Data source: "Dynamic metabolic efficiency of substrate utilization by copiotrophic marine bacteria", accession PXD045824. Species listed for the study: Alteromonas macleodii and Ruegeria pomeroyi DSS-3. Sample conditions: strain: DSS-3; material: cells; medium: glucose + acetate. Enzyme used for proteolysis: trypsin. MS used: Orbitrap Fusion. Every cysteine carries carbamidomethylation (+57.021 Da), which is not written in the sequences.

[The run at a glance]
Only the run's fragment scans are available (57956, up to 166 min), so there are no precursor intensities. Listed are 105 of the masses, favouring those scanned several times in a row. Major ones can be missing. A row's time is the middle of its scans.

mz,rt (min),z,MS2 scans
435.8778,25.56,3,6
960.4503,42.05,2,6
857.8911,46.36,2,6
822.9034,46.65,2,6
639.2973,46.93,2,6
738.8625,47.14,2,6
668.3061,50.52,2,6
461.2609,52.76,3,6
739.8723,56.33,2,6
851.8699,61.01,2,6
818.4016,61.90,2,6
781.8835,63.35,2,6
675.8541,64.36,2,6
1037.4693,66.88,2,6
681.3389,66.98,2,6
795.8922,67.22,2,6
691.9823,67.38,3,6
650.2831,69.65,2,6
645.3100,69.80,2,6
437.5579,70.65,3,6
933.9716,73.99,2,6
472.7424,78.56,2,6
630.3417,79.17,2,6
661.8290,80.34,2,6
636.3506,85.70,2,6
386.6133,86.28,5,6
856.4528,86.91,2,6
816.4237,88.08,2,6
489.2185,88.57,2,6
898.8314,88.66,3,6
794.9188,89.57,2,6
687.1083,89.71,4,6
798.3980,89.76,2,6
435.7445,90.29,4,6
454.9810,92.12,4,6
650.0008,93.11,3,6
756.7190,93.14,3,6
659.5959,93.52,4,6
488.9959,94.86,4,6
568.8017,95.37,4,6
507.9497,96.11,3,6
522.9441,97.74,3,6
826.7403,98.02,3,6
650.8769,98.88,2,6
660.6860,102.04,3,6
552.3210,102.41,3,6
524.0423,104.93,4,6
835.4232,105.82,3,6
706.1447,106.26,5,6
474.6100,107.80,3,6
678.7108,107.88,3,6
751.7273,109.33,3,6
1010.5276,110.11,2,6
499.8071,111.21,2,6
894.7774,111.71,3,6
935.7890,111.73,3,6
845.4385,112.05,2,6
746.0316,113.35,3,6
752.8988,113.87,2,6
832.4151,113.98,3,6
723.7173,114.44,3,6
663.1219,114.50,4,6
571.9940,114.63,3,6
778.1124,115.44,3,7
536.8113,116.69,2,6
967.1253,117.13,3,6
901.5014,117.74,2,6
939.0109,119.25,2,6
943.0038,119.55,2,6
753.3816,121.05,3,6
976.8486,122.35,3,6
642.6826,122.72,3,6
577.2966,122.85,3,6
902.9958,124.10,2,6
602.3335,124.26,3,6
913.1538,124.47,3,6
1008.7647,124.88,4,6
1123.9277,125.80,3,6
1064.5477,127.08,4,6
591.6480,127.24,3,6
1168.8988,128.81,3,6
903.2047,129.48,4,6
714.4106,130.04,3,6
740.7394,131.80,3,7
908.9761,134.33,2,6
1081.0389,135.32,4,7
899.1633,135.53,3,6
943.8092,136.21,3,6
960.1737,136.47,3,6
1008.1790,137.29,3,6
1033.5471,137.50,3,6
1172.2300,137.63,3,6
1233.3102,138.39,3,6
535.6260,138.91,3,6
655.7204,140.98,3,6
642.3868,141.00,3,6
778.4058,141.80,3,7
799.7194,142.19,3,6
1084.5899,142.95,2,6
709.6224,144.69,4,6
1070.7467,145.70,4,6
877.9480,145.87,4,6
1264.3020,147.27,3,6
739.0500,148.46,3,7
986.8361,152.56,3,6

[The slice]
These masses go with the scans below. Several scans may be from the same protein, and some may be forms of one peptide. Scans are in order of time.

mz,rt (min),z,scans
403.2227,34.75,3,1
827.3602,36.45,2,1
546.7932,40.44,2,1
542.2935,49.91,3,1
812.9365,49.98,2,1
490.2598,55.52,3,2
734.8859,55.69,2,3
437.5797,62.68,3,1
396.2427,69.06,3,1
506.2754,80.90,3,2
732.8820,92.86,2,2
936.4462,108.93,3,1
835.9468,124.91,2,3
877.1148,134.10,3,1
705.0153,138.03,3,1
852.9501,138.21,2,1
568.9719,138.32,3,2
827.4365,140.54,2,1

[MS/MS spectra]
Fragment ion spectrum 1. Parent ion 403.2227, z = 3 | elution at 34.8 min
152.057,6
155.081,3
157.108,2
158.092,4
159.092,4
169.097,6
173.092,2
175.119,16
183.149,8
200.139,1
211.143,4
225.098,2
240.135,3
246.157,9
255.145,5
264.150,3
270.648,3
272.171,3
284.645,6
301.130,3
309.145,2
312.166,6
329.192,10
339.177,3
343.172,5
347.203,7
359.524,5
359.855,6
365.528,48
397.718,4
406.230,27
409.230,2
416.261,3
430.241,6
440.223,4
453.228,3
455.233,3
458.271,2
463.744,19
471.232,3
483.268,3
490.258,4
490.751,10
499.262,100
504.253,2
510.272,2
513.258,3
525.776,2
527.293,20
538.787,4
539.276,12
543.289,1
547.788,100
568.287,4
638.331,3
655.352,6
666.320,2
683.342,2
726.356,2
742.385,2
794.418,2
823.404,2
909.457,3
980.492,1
First choice: LPADRQPTGPR, probability 99%
Protein: Response regulator (SPO0931, Q5LUX1)
Interpreted peaks:
175.119 y1
272.171 y2
329.192 y3
430.241 y4
527.293 y5
264.150 y5^2
655.352 y6
406.230 y7^2
463.744 y8^2
499.262 y9^2
547.788 y10^2
365.528 y10^3
211.143 b2
157.108 y1-H2O
158.092 y1-NH3
255.145 y2-NH3
312.166 y3-NH3
638.331 y6-NH3
397.718 y7-NH3^2
909.457 y8-NH3
455.233 y8-NH3^2
980.492 y9-NH3
490.258 y9-H2O^2
490.751 y9-NH3^2
538.787 y10-H2O^2
539.276 y10-NH3^2
183.149 a2
155.081 int GP
169.097 int PA
343.172 int ADR
440.223 int PADR
471.232 int ADRQ
483.268 int RQPT
568.287 int PADRQ

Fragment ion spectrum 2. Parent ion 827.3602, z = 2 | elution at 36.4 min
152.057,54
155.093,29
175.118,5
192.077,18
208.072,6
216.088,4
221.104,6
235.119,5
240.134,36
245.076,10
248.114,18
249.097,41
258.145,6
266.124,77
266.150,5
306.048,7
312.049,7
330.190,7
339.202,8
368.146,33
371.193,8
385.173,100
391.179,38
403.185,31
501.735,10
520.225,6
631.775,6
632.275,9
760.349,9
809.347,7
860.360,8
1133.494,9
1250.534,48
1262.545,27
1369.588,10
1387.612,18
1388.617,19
First choice: HQHPLQCTMEKED selected as M+1, probability 85%; or something unlisted, probability 15%
Protein: ATP-dependent Clp protease adapter protein ClpS (clpS, Q5LMA7)
Interpreted peaks:
391.179 y3
520.225 y4
1250.534 y10
1387.612 y11
266.124 b2
403.185 b3
371.193 b6^2
501.735 b8^2
1133.494 b9
1262.545 b10
631.775 b10^2
760.349 b12^2
245.076 y2-H2O
368.146 y6-NH3^2
1369.588 y11-H2O
248.114 b2-H2O
249.097 b2-NH3
385.173 b3-H2O
235.119 int HP
240.134 int EK-H2O
258.145 int EK
339.202 int PLQ
632.275 b10^2 iso1
1388.617 y11 iso1

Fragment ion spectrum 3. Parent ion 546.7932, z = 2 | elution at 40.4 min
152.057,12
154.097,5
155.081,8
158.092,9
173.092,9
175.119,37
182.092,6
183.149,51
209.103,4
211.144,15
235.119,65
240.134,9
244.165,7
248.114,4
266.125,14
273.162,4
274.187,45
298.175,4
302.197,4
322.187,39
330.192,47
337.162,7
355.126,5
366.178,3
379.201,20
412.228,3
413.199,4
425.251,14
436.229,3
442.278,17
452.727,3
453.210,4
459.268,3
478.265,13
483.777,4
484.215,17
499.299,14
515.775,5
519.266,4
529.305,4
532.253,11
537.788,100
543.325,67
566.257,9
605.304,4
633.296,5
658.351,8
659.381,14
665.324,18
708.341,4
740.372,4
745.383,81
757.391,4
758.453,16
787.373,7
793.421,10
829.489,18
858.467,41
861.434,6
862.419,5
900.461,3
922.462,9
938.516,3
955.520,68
First choice: HPISDTPGLR, probability 99%
Protein: Uncharacterized protein (SPO2243, Q5LR86)
Interpreted peaks:
175.119 y1
442.278 y4
543.325 y5
658.351 y6
745.383 y7
858.467 y8
955.520 y9
478.265 y9^2
235.119 b2
158.092 y1-NH3
425.251 y4-NH3
330.192 b3-H2O
532.253 b5-H2O
633.296 b6-H2O
787.373 b8-H2O
900.461 b9-H2O
537.788 parent-H2O^2
155.081 int PG
183.149 int PI-CO
211.144 int PI
298.175 int PIS
413.199 int PISD
Probable co-eluting peptide: TAEKVEDFR [z=2] - b2 173.092, y2 322.187, y4 566.257, y5 665.324, y6 793.421, y7 922.462

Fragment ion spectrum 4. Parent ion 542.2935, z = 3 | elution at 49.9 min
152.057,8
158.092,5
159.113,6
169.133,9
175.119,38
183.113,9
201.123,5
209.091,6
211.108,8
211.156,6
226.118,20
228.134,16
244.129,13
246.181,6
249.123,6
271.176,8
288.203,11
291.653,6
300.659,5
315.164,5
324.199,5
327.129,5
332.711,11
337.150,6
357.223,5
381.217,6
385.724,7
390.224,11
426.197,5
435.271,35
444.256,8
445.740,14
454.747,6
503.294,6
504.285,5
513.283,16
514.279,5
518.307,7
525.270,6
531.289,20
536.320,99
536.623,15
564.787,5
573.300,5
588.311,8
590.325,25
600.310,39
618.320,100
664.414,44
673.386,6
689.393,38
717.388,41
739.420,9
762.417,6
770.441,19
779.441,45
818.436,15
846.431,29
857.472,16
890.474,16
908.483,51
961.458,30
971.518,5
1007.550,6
First choice: RVTSSSVEDKTFIR, probability 99%
Protein: Lipoprotein, SmpA/OmlA family (SPO2490, Q5LQJ9)
Interpreted peaks:
175.119 y1
288.203 y2
435.271 y3
536.320 y4
664.414 y5
332.711 y5^2
779.441 y6
390.224 y6^2
908.483 y7
454.747 y7^2
1007.550 y8
357.223 b3
444.256 b4
531.289 b5
618.320 b6
717.388 b7
846.431 b8
961.458 b9
158.092 y1-NH3
271.176 y2-NH3
518.307 y4-H2O
324.199 y5-NH3^2
762.417 y6-NH3
381.217 y6-H2O^2
890.474 y7-H2O
445.740 y7-H2O^2
513.283 b5-H2O
600.310 b6-H2O
300.659 b6-H2O^2
503.294 a5
590.325 a6
689.393 a7
818.436 a8
536.623 parent-NH3^3
183.113 int VT-H2O
201.123 int VT
244.129 int DK
249.123 int TF

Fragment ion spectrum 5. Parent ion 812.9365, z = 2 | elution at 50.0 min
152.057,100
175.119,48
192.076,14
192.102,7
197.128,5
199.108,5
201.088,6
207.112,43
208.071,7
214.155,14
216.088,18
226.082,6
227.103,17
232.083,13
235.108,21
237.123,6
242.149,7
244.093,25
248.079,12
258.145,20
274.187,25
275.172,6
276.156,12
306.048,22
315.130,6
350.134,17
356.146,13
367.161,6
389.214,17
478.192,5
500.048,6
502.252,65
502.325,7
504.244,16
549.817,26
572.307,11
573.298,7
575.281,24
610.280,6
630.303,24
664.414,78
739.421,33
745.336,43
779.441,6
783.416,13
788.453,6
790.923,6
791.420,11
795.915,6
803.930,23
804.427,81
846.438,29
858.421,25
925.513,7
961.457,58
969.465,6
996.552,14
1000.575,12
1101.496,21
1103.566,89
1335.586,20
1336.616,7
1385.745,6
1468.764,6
Same neutral mass as scan 4, at another charge and at about the same time. Shared peaks include scan 4's b8, b9, y1, y5 and y6.
First choice: RVTSSSVEDKTFIR, probability 90%
Protein: Lipoprotein, SmpA/OmlA family (SPO2490, Q5LQJ9)
Interpreted peaks:
175.119 y1
664.414 y5
779.441 y6
1468.764 y13
846.438 b8
961.457 b9
803.930 parent-H2O^2
804.427 parent-NH3^2

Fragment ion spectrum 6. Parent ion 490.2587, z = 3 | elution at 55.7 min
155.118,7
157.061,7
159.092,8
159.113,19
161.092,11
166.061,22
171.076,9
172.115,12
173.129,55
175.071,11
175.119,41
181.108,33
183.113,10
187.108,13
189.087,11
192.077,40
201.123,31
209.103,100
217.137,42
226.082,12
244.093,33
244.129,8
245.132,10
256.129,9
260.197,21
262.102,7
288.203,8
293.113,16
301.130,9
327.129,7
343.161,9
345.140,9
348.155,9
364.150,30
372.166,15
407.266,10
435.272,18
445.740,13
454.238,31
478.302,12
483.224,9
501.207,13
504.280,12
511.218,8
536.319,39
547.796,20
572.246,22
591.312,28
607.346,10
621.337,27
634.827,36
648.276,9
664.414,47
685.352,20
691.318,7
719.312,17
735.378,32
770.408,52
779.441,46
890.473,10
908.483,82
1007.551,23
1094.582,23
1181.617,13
Against scan 5, the neutral mass is about 156.10 Da lighter. The peaks in common include that scan's y1, y5 and y6.
First choice: VTSSSVEDKTFIR, probability 99%
Protein: Lipoprotein, SmpA/OmlA family (SPO2490, Q5LQJ9)
Interpreted peaks:
175.119 y1
288.203 y2
435.272 y3
536.319 y4
664.414 y5
779.441 y6
908.483 y7
1007.551 y8
504.280 y8^2
1094.582 y9
547.796 y9^2
1181.617 y10
591.312 y10^2
634.827 y11^2
685.352 y12^2
201.123 b2
890.473 y7-H2O
445.740 y7-H2O^2
183.113 b2-H2O
173.129 a2
157.061 int SS-H2O
159.113 int SV-CO
161.092 int TS-CO
171.076 int TS-H2O
175.071 int SS
187.108 int SV
189.087 int TS
244.093 int SSS-H2O
244.129 int DK
262.102 int SSS

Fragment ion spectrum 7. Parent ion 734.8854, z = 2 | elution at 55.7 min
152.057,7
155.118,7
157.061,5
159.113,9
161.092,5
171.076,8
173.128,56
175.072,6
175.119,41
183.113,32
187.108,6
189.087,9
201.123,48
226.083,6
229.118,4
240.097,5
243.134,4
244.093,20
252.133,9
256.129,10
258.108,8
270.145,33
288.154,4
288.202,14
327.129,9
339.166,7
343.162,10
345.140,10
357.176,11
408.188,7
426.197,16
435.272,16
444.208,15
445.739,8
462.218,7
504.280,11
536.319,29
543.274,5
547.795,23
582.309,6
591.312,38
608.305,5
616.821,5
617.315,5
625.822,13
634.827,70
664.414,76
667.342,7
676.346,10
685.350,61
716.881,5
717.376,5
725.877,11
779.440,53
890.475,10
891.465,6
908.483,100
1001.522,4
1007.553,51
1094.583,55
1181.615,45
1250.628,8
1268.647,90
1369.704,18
The same neutral mass as scan 6, at another charge and at about the same time. The peaks in common include scan 6's y8, y8^2, y9, y9^2, y10, y10^2, y11^2 and y12^2.
First choice: VTSSSVEDKTFIR, probability 99%
Protein: Lipoprotein, SmpA/OmlA family (SPO2490, Q5LQJ9)
Interpreted peaks:
175.119 y1
288.202 y2
435.272 y3
536.319 y4
664.414 y5
779.440 y6
908.483 y7
1007.553 y8
504.280 y8^2
1094.583 y9
547.795 y9^2
1181.615 y10
591.312 y10^2
1268.647 y11
634.827 y11^2
1369.704 y12
685.350 y12^2
201.123 b2
288.154 b3
462.218 b5
890.475 y7-H2O
445.739 y7-H2O^2
582.309 y10-H2O^2
1250.628 y11-H2O
625.822 y11-H2O^2
676.346 y12-H2O^2
183.113 b2-H2O
270.145 b3-H2O
357.176 b4-H2O
444.208 b5-H2O
543.274 b6-H2O
173.128 a2
725.877 parent-H2O^2
157.061 int SS-H2O
159.113 int SV-CO
161.092 int TS-CO
171.076 int TS-H2O
175.072 int SS
187.108 int SV
189.087 int TS
229.118 int VE

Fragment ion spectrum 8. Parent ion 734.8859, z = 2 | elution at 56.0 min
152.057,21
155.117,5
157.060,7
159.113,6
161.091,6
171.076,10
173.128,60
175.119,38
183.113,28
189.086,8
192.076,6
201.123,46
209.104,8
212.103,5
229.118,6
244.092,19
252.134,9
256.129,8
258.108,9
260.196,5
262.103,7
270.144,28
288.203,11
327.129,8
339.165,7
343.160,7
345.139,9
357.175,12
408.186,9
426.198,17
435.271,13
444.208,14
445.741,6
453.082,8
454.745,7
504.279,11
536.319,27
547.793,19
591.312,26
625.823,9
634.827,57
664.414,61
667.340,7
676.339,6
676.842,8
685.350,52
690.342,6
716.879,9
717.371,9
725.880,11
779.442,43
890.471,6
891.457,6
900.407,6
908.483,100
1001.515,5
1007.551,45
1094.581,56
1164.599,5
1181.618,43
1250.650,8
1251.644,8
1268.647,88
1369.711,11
Same precursor as scan 7 and at about the same time. Shared peaks include scan 7's y8^2, y9, y9^2, y10, y10^2, y11, y11^2 and y12^2.
First choice: VTSSSVEDKTFIR, probability 99%
Protein: Lipoprotein, SmpA/OmlA family (SPO2490, Q5LQJ9)
Interpreted peaks:
175.119 y1
288.203 y2
435.271 y3
536.319 y4
664.414 y5
779.442 y6
908.483 y7
454.745 y7^2
1007.551 y8
504.279 y8^2
1094.581 y9
547.793 y9^2
1181.618 y10
591.312 y10^2
1268.647 y11
634.827 y11^2
685.350 y12^2
201.123 b2
890.471 y7-H2O
891.457 y7-NH3
445.741 y7-H2O^2
1164.599 y10-NH3
625.823 y11-H2O^2
676.339 y12-H2O^2
676.842 y12-NH3^2
183.113 b2-H2O
270.144 b3-H2O
357.175 b4-H2O
444.208 b5-H2O
173.128 a2
725.880 parent-H2O^2
161.091 int TS-CO
171.076 int TS-H2O
189.086 int TS
229.118 int VE
244.092 int SSS-H2O
262.103 int SSS

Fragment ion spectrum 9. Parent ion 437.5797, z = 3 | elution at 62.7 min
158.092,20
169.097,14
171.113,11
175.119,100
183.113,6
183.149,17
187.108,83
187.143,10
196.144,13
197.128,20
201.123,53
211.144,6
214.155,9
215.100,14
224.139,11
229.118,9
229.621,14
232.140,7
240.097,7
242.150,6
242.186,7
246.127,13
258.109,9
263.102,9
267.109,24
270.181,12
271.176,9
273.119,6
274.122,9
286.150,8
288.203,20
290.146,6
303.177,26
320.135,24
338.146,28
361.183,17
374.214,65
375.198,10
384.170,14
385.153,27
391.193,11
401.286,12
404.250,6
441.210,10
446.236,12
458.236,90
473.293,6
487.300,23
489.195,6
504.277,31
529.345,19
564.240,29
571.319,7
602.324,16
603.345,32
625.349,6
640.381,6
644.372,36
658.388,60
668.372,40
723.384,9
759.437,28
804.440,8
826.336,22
First choice: QLCLKPLPADR, probability 99%
Protein: Uncharacterized protein (SPO2243, Q5LR86)
Interpreted peaks:
175.119 y1
290.146 y2
361.183 y3
458.236 y4
229.621 y4^2
571.319 y5
668.372 y6
242.150 b2
158.092 y1-NH3
273.119 y2-NH3
441.210 y4-NH3
224.139 b2-H2O
384.170 b3-H2O
385.153 b3-NH3
625.349 b5-H2O
723.384 b6-NH3
214.155 a2
Probable co-eluting peptide: HEAPEFDIAAGR [z=3] - y2 232.140, b2 267.109, y3 303.177, b3 338.146, y4 374.214, y5 487.300, b5 564.240, y6 602.324, b7 826.336

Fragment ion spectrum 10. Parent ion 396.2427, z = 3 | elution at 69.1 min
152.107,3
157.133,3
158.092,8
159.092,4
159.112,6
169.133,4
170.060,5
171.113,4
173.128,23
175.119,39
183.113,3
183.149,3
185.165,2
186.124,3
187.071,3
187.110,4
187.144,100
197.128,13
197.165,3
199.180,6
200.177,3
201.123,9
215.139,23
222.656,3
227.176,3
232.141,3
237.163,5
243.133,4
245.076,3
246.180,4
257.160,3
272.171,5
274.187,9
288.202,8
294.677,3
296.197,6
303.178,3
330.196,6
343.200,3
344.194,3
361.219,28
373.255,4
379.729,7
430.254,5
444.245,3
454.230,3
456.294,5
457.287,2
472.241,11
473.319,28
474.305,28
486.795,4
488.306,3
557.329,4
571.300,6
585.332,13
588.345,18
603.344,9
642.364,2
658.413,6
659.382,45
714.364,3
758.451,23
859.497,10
First choice: TILTVADGKLR, probability 99%
Protein: Uncharacterized protein (SPO2243, Q5LR86)
Interpreted peaks:
175.119 y1
288.202 y2
473.319 y4
237.163 y4^2
588.345 y5
294.677 y5^2
659.382 y6
330.196 y6^2
758.451 y7
379.729 y7^2
859.497 y8
430.254 y8^2
486.795 y9^2
215.139 b2
158.092 y1-NH3
456.294 y4-NH3
197.128 b2-H2O
187.144 a2
171.113 int VA
173.128 int TV-CO
183.113 int TV-H2O
186.124 int GK
187.071 int AD
199.180 int IL-CO
201.123 int TV
227.176 int IL

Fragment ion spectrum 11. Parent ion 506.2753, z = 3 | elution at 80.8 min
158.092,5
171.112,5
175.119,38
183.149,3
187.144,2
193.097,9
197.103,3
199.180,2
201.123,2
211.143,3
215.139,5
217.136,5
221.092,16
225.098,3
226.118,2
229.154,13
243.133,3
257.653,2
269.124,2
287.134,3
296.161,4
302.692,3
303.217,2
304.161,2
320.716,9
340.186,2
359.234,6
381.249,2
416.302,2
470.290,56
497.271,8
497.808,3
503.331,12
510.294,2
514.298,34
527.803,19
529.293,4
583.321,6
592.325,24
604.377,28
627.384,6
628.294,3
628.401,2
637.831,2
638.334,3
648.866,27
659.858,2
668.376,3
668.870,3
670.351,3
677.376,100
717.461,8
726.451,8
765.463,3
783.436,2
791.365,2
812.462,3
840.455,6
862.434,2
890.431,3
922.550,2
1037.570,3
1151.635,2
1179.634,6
First choice: YGLEDGRVIPLER, probability 99%
Protein: Lipoprotein, SmpA/OmlA family (SPO2490, Q5LQJ9)
Interpreted peaks:
175.119 y1
304.161 y2
514.298 y4
257.653 y4^2
627.384 y5
726.451 y6
470.290 y8^2
527.803 y9^2
592.325 y10^2
648.866 y11^2
677.376 y12^2
221.092 b2
791.365 b7
890.431 b8
158.092 y1-NH3
287.134 y2-NH3
497.271 y4-NH3
922.550 y8-NH3
1037.570 y9-NH3
583.321 y10-H2O^2
668.376 y12-H2O^2
668.870 y12-NH3^2
193.097 a2
171.112 int GL
183.149 int IP-CO
211.143 int IP
215.139 int LE-CO
243.133 int LE
340.186 int PLE

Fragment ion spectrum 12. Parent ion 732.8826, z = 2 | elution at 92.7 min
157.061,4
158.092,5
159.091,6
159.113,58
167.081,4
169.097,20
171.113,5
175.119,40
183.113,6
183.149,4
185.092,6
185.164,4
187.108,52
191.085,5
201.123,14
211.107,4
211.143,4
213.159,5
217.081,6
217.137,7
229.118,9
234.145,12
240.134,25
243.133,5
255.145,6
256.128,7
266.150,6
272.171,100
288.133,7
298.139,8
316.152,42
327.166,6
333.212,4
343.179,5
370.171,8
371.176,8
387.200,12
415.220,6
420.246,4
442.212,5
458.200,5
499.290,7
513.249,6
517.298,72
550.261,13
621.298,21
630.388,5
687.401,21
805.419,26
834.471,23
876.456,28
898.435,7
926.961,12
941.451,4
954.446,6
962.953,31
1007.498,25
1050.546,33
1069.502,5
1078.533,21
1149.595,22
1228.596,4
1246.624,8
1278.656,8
First choice: SVEVSEFGLPSVSK, probability 99%
Protein: Uncharacterized protein (SPO2243, Q5LR86)
Interpreted peaks:
234.145 y2
333.212 y3
420.246 y4
517.298 y5
630.388 y6
687.401 y7
834.471 y8
1050.546 y10
1278.656 y12
187.108 b2
316.152 b3
415.220 b4
499.290 y5-H2O
169.097 b2-H2O
298.139 b3-H2O
159.113 a2
167.081 int PS-H2O
171.113 int GL
183.149 int LP-CO
185.092 int PS
201.123 int VE-CO
211.107 int VE-H2O
211.143 int LP
217.081 int SE
229.118 int VE
Probable co-eluting peptide: MSPAAMAALAYPDR [z=2] - y1 175.119, y3 387.200, y4 550.261, y5 621.298, y7 805.419, y8 876.456, y9 1007.498, y10 1078.533, y12 1246.624

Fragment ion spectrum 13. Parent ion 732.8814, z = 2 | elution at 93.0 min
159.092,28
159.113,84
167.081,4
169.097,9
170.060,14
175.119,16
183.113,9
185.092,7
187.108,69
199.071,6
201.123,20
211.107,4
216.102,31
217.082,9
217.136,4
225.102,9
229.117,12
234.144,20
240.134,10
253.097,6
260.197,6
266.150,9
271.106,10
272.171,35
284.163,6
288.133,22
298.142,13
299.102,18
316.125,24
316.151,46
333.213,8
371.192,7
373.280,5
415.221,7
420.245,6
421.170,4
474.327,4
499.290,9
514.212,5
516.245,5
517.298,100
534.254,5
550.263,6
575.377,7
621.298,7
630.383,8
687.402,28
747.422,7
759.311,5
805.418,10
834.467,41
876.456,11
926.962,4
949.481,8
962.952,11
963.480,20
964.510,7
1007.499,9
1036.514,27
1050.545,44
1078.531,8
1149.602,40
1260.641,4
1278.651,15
Same precursor as scan 12 and at about the same time. Recurring here: scan 12's y3, y4, y5, y6, y7, y8, y10 and y12.
First choice: SVEVSEFGLPSVSK, probability 99%
Protein: Uncharacterized protein (SPO2243, Q5LR86)
Interpreted peaks:
234.144 y2
333.213 y3
420.245 y4
517.298 y5
630.383 y6
687.402 y7
834.467 y8
1050.545 y10
1278.651 y12
187.108 b2
316.151 b3
415.221 b4
499.290 y5-H2O
1260.641 y12-H2O
169.097 b2-H2O
298.142 b3-H2O
159.113 a2
167.081 int PS-H2O
185.092 int PS
199.071 int SE-H2O
201.123 int VE-CO
211.107 int VE-H2O
217.082 int SE
229.117 int VE
266.150 int PSV-H2O
284.163 int PSV
371.192 int PSVS
421.170 int SEFG
Probable co-eluting peptide: WEISDSGDTTLLK [z=2] - y2 260.197, y3 373.280, y4 474.327, b4 516.245, y5 575.377, y7 747.422, y9 949.481, y10 1036.514, y11 1149.602

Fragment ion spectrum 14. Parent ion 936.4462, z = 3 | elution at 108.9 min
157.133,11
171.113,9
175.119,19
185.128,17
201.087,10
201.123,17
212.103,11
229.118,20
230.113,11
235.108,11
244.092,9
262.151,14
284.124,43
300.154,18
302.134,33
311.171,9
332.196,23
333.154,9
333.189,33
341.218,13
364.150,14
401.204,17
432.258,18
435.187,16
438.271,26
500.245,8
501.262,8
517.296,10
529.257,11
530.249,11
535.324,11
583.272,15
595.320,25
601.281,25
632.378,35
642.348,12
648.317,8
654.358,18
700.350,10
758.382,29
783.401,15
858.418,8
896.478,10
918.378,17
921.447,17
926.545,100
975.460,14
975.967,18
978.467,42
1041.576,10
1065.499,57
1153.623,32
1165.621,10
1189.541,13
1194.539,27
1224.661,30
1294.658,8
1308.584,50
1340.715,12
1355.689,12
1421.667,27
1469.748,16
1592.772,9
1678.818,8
First choice: DSVVEAVGTPSSSGLLNESGYYYVASR, probability 99%
Protein: Lipoprotein, SmpA/OmlA family (SPO2490, Q5LQJ9)
Interpreted peaks:
175.119 y1
262.151 y2
333.189 y3
432.258 y4
595.320 y5
758.382 y6
921.447 y7
978.467 y8
1065.499 y9
1194.539 y10
1308.584 y11
1421.667 y12
1678.818 y15
975.460 y18^2
302.134 b3
401.204 b4
530.249 b5
601.281 b6
700.350 b7
858.418 b9
284.124 b3-H2O
583.272 b6-H2O
171.113 int AV
201.087 int EA
201.123 int VE-CO
229.118 int VE
244.092 int NE
300.154 int VEA
341.218 int LLN
529.257 int PSSSGL
975.967 y18^2 iso1

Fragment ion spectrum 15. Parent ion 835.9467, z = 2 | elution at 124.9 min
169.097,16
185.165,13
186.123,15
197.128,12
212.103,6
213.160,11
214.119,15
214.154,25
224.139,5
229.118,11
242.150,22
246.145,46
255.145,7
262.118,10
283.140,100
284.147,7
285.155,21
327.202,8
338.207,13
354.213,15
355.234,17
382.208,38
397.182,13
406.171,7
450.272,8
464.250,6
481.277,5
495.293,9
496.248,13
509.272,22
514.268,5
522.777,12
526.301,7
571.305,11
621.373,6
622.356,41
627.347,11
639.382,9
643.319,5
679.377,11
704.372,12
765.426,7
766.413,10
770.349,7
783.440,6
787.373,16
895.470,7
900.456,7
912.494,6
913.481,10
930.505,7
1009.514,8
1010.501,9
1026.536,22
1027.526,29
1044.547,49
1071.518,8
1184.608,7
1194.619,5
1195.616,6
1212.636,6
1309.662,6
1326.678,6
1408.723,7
First choice: QLLGNLGSFNPANVIN, probability 99%
Protein: Lipoprotein, SmpA/OmlA family (SPO2490, Q5LQJ9)
Interpreted peaks:
246.145 y2
627.347 y6
242.150 b2
355.234 b3
526.301 b5
639.382 b6
783.440 b8
930.505 b9
1044.547 b10
1212.636 b12
1326.678 b13
229.118 y2-NH3
327.202 y3-H2O
224.139 b2-H2O
338.207 b3-NH3
509.272 b5-NH3
621.373 b6-H2O
622.356 b6-NH3
679.377 b7-NH3
765.426 b8-H2O
766.413 b8-NH3
912.494 b9-H2O
913.481 b9-NH3
1026.536 b10-H2O
1027.526 b10-NH3
1194.619 b12-H2O
1195.616 b12-NH3
1309.662 b13-NH3
1408.723 b14-NH3
214.154 a2
169.097 int PA
185.165 int VI-CO
186.123 int NV-CO
212.103 int NP
213.160 int VI
214.119 int NV
262.118 int FN
283.140 int NPA
285.155 int LGN
382.208 int PANV
397.182 int NPAN
406.171 int GSFN
495.293 int PANVI

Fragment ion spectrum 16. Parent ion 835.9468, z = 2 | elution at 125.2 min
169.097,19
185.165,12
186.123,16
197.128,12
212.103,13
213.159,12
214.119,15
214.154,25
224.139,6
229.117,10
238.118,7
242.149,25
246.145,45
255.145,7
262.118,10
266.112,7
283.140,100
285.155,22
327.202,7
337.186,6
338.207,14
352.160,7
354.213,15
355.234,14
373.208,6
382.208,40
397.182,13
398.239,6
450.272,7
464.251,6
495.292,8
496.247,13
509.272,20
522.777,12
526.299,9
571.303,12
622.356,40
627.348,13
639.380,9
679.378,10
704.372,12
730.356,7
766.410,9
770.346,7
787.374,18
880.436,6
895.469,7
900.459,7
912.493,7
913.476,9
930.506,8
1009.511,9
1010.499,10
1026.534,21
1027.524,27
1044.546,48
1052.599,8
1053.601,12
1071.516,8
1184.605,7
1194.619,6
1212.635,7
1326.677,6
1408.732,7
The same precursor as scan 15 and at about the same time. Recurring here: that scan's b5, b6, b9, b10, b12, b13, y2 and y6.
First choice: QLLGNLGSFNPANVIN, probability 99%
Protein: Lipoprotein, SmpA/OmlA family (SPO2490, Q5LQJ9)
Interpreted peaks:
246.145 y2
627.348 y6
242.149 b2
355.234 b3
526.299 b5
639.380 b6
930.506 b9
1044.546 b10
1212.635 b12
1326.677 b13
229.117 y2-NH3
327.202 y3-H2O
224.139 b2-H2O
338.207 b3-NH3
509.272 b5-NH3
622.356 b6-NH3
679.378 b7-NH3
766.410 b8-NH3
912.493 b9-H2O
913.476 b9-NH3
1026.534 b10-H2O
1027.524 b10-NH3
1194.619 b12-H2O
1408.732 b14-NH3
214.154 a2
169.097 int PA
185.165 int VI-CO
186.123 int NV-CO
212.103 int NP
213.159 int VI
214.119 int NV
262.118 int FN
283.140 int NPA
285.155 int LGN
382.208 int PANV
397.182 int NPAN
398.239 int LLGN
495.292 int PANVI

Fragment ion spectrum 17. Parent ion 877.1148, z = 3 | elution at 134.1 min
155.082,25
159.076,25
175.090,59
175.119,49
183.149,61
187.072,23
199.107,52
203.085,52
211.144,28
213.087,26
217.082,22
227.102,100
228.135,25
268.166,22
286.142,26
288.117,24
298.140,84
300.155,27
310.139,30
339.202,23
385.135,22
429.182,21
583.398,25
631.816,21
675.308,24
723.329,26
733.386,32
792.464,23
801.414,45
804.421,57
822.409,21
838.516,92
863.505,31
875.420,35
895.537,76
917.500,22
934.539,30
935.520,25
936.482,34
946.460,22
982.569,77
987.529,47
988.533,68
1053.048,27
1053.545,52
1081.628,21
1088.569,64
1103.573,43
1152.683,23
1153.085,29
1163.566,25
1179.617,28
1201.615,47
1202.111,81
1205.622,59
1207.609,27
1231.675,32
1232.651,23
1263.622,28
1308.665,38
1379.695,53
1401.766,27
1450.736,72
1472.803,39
First choice: AGVPEAMSAETLAGIKDAIASGAELTR, probability 90%
Protein: TRAP dicarboxylate transporter, DctM subunit, putative (SPO3695, Q5LM69)
Interpreted peaks:
175.119 y1
733.386 y7
804.421 y8
917.500 y9
988.533 y10
1103.573 y11
1231.675 y12
1401.766 y14
1472.803 y15
987.529 y20^2
1053.048 y21^2
1088.569 y22^2
1153.085 y23^2
1201.615 y24^2
801.414 y24^3
228.135 b3
288.117 int SAE
298.140 int PEA
300.155 int DAI
429.182 int PEAM
1053.545 y21^2 iso1
1202.111 y24^2 iso1
Probable co-eluting peptide: AMTDFASASAEVAAENMAAFAEVAKK [z=3] - b2 203.085, y7 792.464, y9 934.539, y11 1179.617, y12 1308.665, y13 1379.695, y14 1450.736

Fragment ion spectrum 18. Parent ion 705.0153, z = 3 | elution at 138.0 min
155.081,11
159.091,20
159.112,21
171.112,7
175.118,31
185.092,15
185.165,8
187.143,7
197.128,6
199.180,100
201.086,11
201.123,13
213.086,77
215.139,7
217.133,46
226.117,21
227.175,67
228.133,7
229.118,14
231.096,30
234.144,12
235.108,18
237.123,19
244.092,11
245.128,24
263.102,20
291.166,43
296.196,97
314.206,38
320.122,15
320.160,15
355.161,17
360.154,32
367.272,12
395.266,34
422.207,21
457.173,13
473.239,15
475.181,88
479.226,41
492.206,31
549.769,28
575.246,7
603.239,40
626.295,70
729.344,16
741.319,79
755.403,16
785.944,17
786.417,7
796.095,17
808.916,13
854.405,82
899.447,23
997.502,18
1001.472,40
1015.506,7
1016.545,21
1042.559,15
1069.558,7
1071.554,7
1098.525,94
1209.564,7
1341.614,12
First choice: LLSVPDFDQPFLDFGMGSK, probability 99%
Protein: Uncharacterized protein (SPO2243, Q5LR86)
Interpreted peaks:
234.144 y2
291.166 y3
422.207 y4
479.226 y5
626.295 y6
741.319 y7
854.405 y8
1001.472 y9
1098.525 y10
549.769 y10^2
1341.614 y12
227.175 b2
314.206 b3
1015.506 b9
1209.564 y11-NH3
296.196 b3-H2O
395.266 b4-H2O
997.502 b9-H2O
199.180 a2
185.092 int PD-CO
197.128 int VP
201.123 int LS
213.086 int PD
217.133 int PF-CO
226.117 int QP
229.118 int LD
235.108 int DF-CO
244.092 int DQ
245.128 int PF
263.102 int DF
320.122 int DFG
360.154 int PDF
473.239 int PFLD
475.181 int PDFD
603.239 int PDFDQ

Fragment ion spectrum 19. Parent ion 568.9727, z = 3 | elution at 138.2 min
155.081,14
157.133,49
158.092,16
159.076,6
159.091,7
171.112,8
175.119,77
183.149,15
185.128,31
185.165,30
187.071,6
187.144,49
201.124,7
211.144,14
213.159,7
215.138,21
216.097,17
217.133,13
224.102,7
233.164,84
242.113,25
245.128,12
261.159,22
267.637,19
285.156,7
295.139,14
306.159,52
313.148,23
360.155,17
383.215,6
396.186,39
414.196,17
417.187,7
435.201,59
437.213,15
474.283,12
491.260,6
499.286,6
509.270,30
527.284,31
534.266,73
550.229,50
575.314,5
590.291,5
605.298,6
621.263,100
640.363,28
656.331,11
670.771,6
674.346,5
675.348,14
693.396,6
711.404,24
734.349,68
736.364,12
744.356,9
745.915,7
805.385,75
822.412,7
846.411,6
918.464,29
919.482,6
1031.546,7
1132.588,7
First choice: LFPGSATLLALADEMR, probability 99%
Protein: Thymidine kinase (tdk, Q5LUY8)
Interpreted peaks:
175.119 y1
306.159 y2
435.201 y3
550.229 y4
621.263 y5
734.349 y6
805.385 y7
918.464 y8
1031.546 y9
1132.588 y10
261.159 b2
674.346 b7
158.092 y1-NH3
417.187 y3-H2O
656.331 b7-H2O
233.164 a2
155.081 int PG
157.133 int LA-CO
159.076 int SA
185.128 int LA
187.071 int AD
187.144 int TL-CO
215.138 int TL
216.097 int GSA
217.133 int FP-CO
224.102 int PGS-H2O
242.113 int PGS
245.128 int FP
313.148 int PGSA
414.196 int PGSAT
527.284 int PGSATL

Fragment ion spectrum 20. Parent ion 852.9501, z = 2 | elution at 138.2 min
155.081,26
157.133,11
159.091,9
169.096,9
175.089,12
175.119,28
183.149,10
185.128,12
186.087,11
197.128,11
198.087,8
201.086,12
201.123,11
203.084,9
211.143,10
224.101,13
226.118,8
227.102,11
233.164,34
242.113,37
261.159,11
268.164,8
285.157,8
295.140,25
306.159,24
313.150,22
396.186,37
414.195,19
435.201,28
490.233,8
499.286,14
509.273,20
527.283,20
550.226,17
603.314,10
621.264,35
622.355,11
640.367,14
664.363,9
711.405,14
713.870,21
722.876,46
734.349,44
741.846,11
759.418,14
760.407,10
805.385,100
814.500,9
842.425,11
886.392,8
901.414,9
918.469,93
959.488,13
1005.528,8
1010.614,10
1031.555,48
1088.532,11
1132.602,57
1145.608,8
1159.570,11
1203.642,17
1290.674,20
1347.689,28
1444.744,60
The same neutral mass as scan 19, in a different charge state and at about the same time. The peaks in common include scan 19's y3, y4, y5, y6, y7, y8, y9 and y10.
First choice: LFPGSATLLALADEMR, probability 99%
Protein: Thymidine kinase (tdk, Q5LUY8)
Interpreted peaks:
175.119 y1
306.159 y2
435.201 y3
550.226 y4
621.264 y5
734.349 y6
805.385 y7
918.469 y8
1031.555 y9
1132.602 y10
1203.642 y11
1290.674 y12
1347.689 y13
1444.744 y14
722.876 y14^2
261.159 b2
713.870 y14-H2O^2
233.164 a2
155.081 int PG
157.133 int LA-CO
185.128 int LA
224.101 int PGS-H2O
242.113 int PGS
313.150 int PGSA
414.195 int PGSAT
527.283 int PGSATL

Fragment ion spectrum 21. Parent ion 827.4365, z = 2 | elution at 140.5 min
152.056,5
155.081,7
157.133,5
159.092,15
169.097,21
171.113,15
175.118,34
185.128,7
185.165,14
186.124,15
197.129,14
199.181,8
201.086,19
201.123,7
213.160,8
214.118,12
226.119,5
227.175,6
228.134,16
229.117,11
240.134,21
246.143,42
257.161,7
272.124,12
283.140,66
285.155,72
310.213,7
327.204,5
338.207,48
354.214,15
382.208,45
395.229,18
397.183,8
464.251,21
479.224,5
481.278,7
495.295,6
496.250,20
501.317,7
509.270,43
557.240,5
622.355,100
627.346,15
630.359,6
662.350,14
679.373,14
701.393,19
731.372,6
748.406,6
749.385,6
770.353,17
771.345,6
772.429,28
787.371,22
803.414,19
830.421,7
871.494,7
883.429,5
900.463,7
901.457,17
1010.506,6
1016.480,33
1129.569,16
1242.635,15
Against scan 15, this peptide measures about 17.02 Da lighter. Shared peaks include scan 15's y2 and y6. Moved by the same mass: scan 15's b3 to 338.207, b5 to 509.270, b6 to 622.355.
First choice: [Gln->pyro-Glu]-QLLGNLGSFNPANVIN, probability 90%
Protein: Lipoprotein, SmpA/OmlA family (SPO2490, Q5LQJ9)
Interpreted peaks:
246.143 y2
627.346 y6
338.207 b3
395.229 b4
509.270 b5
622.355 b6
679.373 b7
228.134 y2-H2O
229.117 y2-NH3
327.204 y3-H2O
662.350 b7-NH3
748.406 b8-H2O
749.385 b8-NH3
1010.506 b10-NH3
197.129 a2
310.213 a3
481.278 a5
283.140 int NPA
285.155 int LGN
382.208 int PANV
397.183 int NPAN
495.295 int PANVI

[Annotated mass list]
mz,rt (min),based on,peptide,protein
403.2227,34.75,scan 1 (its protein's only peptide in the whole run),LPADRQPTGPR,Response regulator (Q5LUX1) (rests on one peptide)
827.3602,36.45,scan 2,HQHPLQCTMEKED selected as M+1,clpS
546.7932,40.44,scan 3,HPISDTPGLR,Uncharacterized protein (Q5LR86)
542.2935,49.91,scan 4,RVTSSSVEDKTFIR,"Lipoprotein, SmpA/OmlA family (Q5LQJ9)"
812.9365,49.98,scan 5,RVTSSSVEDKTFIR,"Lipoprotein, SmpA/OmlA family (Q5LQJ9)"
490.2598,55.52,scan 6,VTSSSVEDKTFIR,"Lipoprotein, SmpA/OmlA family (Q5LQJ9)"
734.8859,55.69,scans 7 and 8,VTSSSVEDKTFIR,"Lipoprotein, SmpA/OmlA family (Q5LQJ9)"
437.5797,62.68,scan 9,QLCLKPLPADR,Uncharacterized protein (Q5LR86)
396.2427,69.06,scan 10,TILTVADGKLR,Uncharacterized protein (Q5LR86)
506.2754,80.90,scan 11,YGLEDGRVIPLER,"Lipoprotein, SmpA/OmlA family (Q5LQJ9)"
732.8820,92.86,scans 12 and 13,SVEVSEFGLPSVSK,Uncharacterized protein (Q5LR86)
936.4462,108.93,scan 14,DSVVEAVGTPSSSGLLNESGYYYVASR,"Lipoprotein, SmpA/OmlA family (Q5LQJ9)"
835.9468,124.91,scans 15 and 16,QLLGNLGSFNPANVIN,"Lipoprotein, SmpA/OmlA family (Q5LQJ9)"
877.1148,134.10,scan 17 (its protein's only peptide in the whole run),AGVPEAMSAETLAGIKDAIASGAELTR,"TRAP dicarboxylate transporter, DctM subunit, putative (Q5LM69) (rests on one peptide)"
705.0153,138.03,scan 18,LLSVPDFDQPFLDFGMGSK,Uncharacterized protein (Q5LR86)
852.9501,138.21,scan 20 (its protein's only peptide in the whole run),LFPGSATLLALADEMR,tdk (rests on one peptide)
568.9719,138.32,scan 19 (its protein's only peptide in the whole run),LFPGSATLLALADEMR,tdk (rests on one peptide)
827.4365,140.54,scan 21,[Gln->pyro-Glu]-QLLGNLGSFNPANVIN,"Lipoprotein, SmpA/OmlA family (Q5LQJ9)"

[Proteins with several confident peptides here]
- Scans 3, 9, 10, 12, 13 and 18: 5 peptides of Uncharacterized protein (SPO2243, Q5LR86). These scans cover residues 58-112 and 160-169 of its 524 residues.
- Scans 4, 5, 6, 7, 8, 11, 14, 15, 16 and 21: 5 peptides of Lipoprotein, SmpA/OmlA family (SPO2490, Q5LQJ9). These scans cover residues 54-80 and 113-155 of its 155 residues.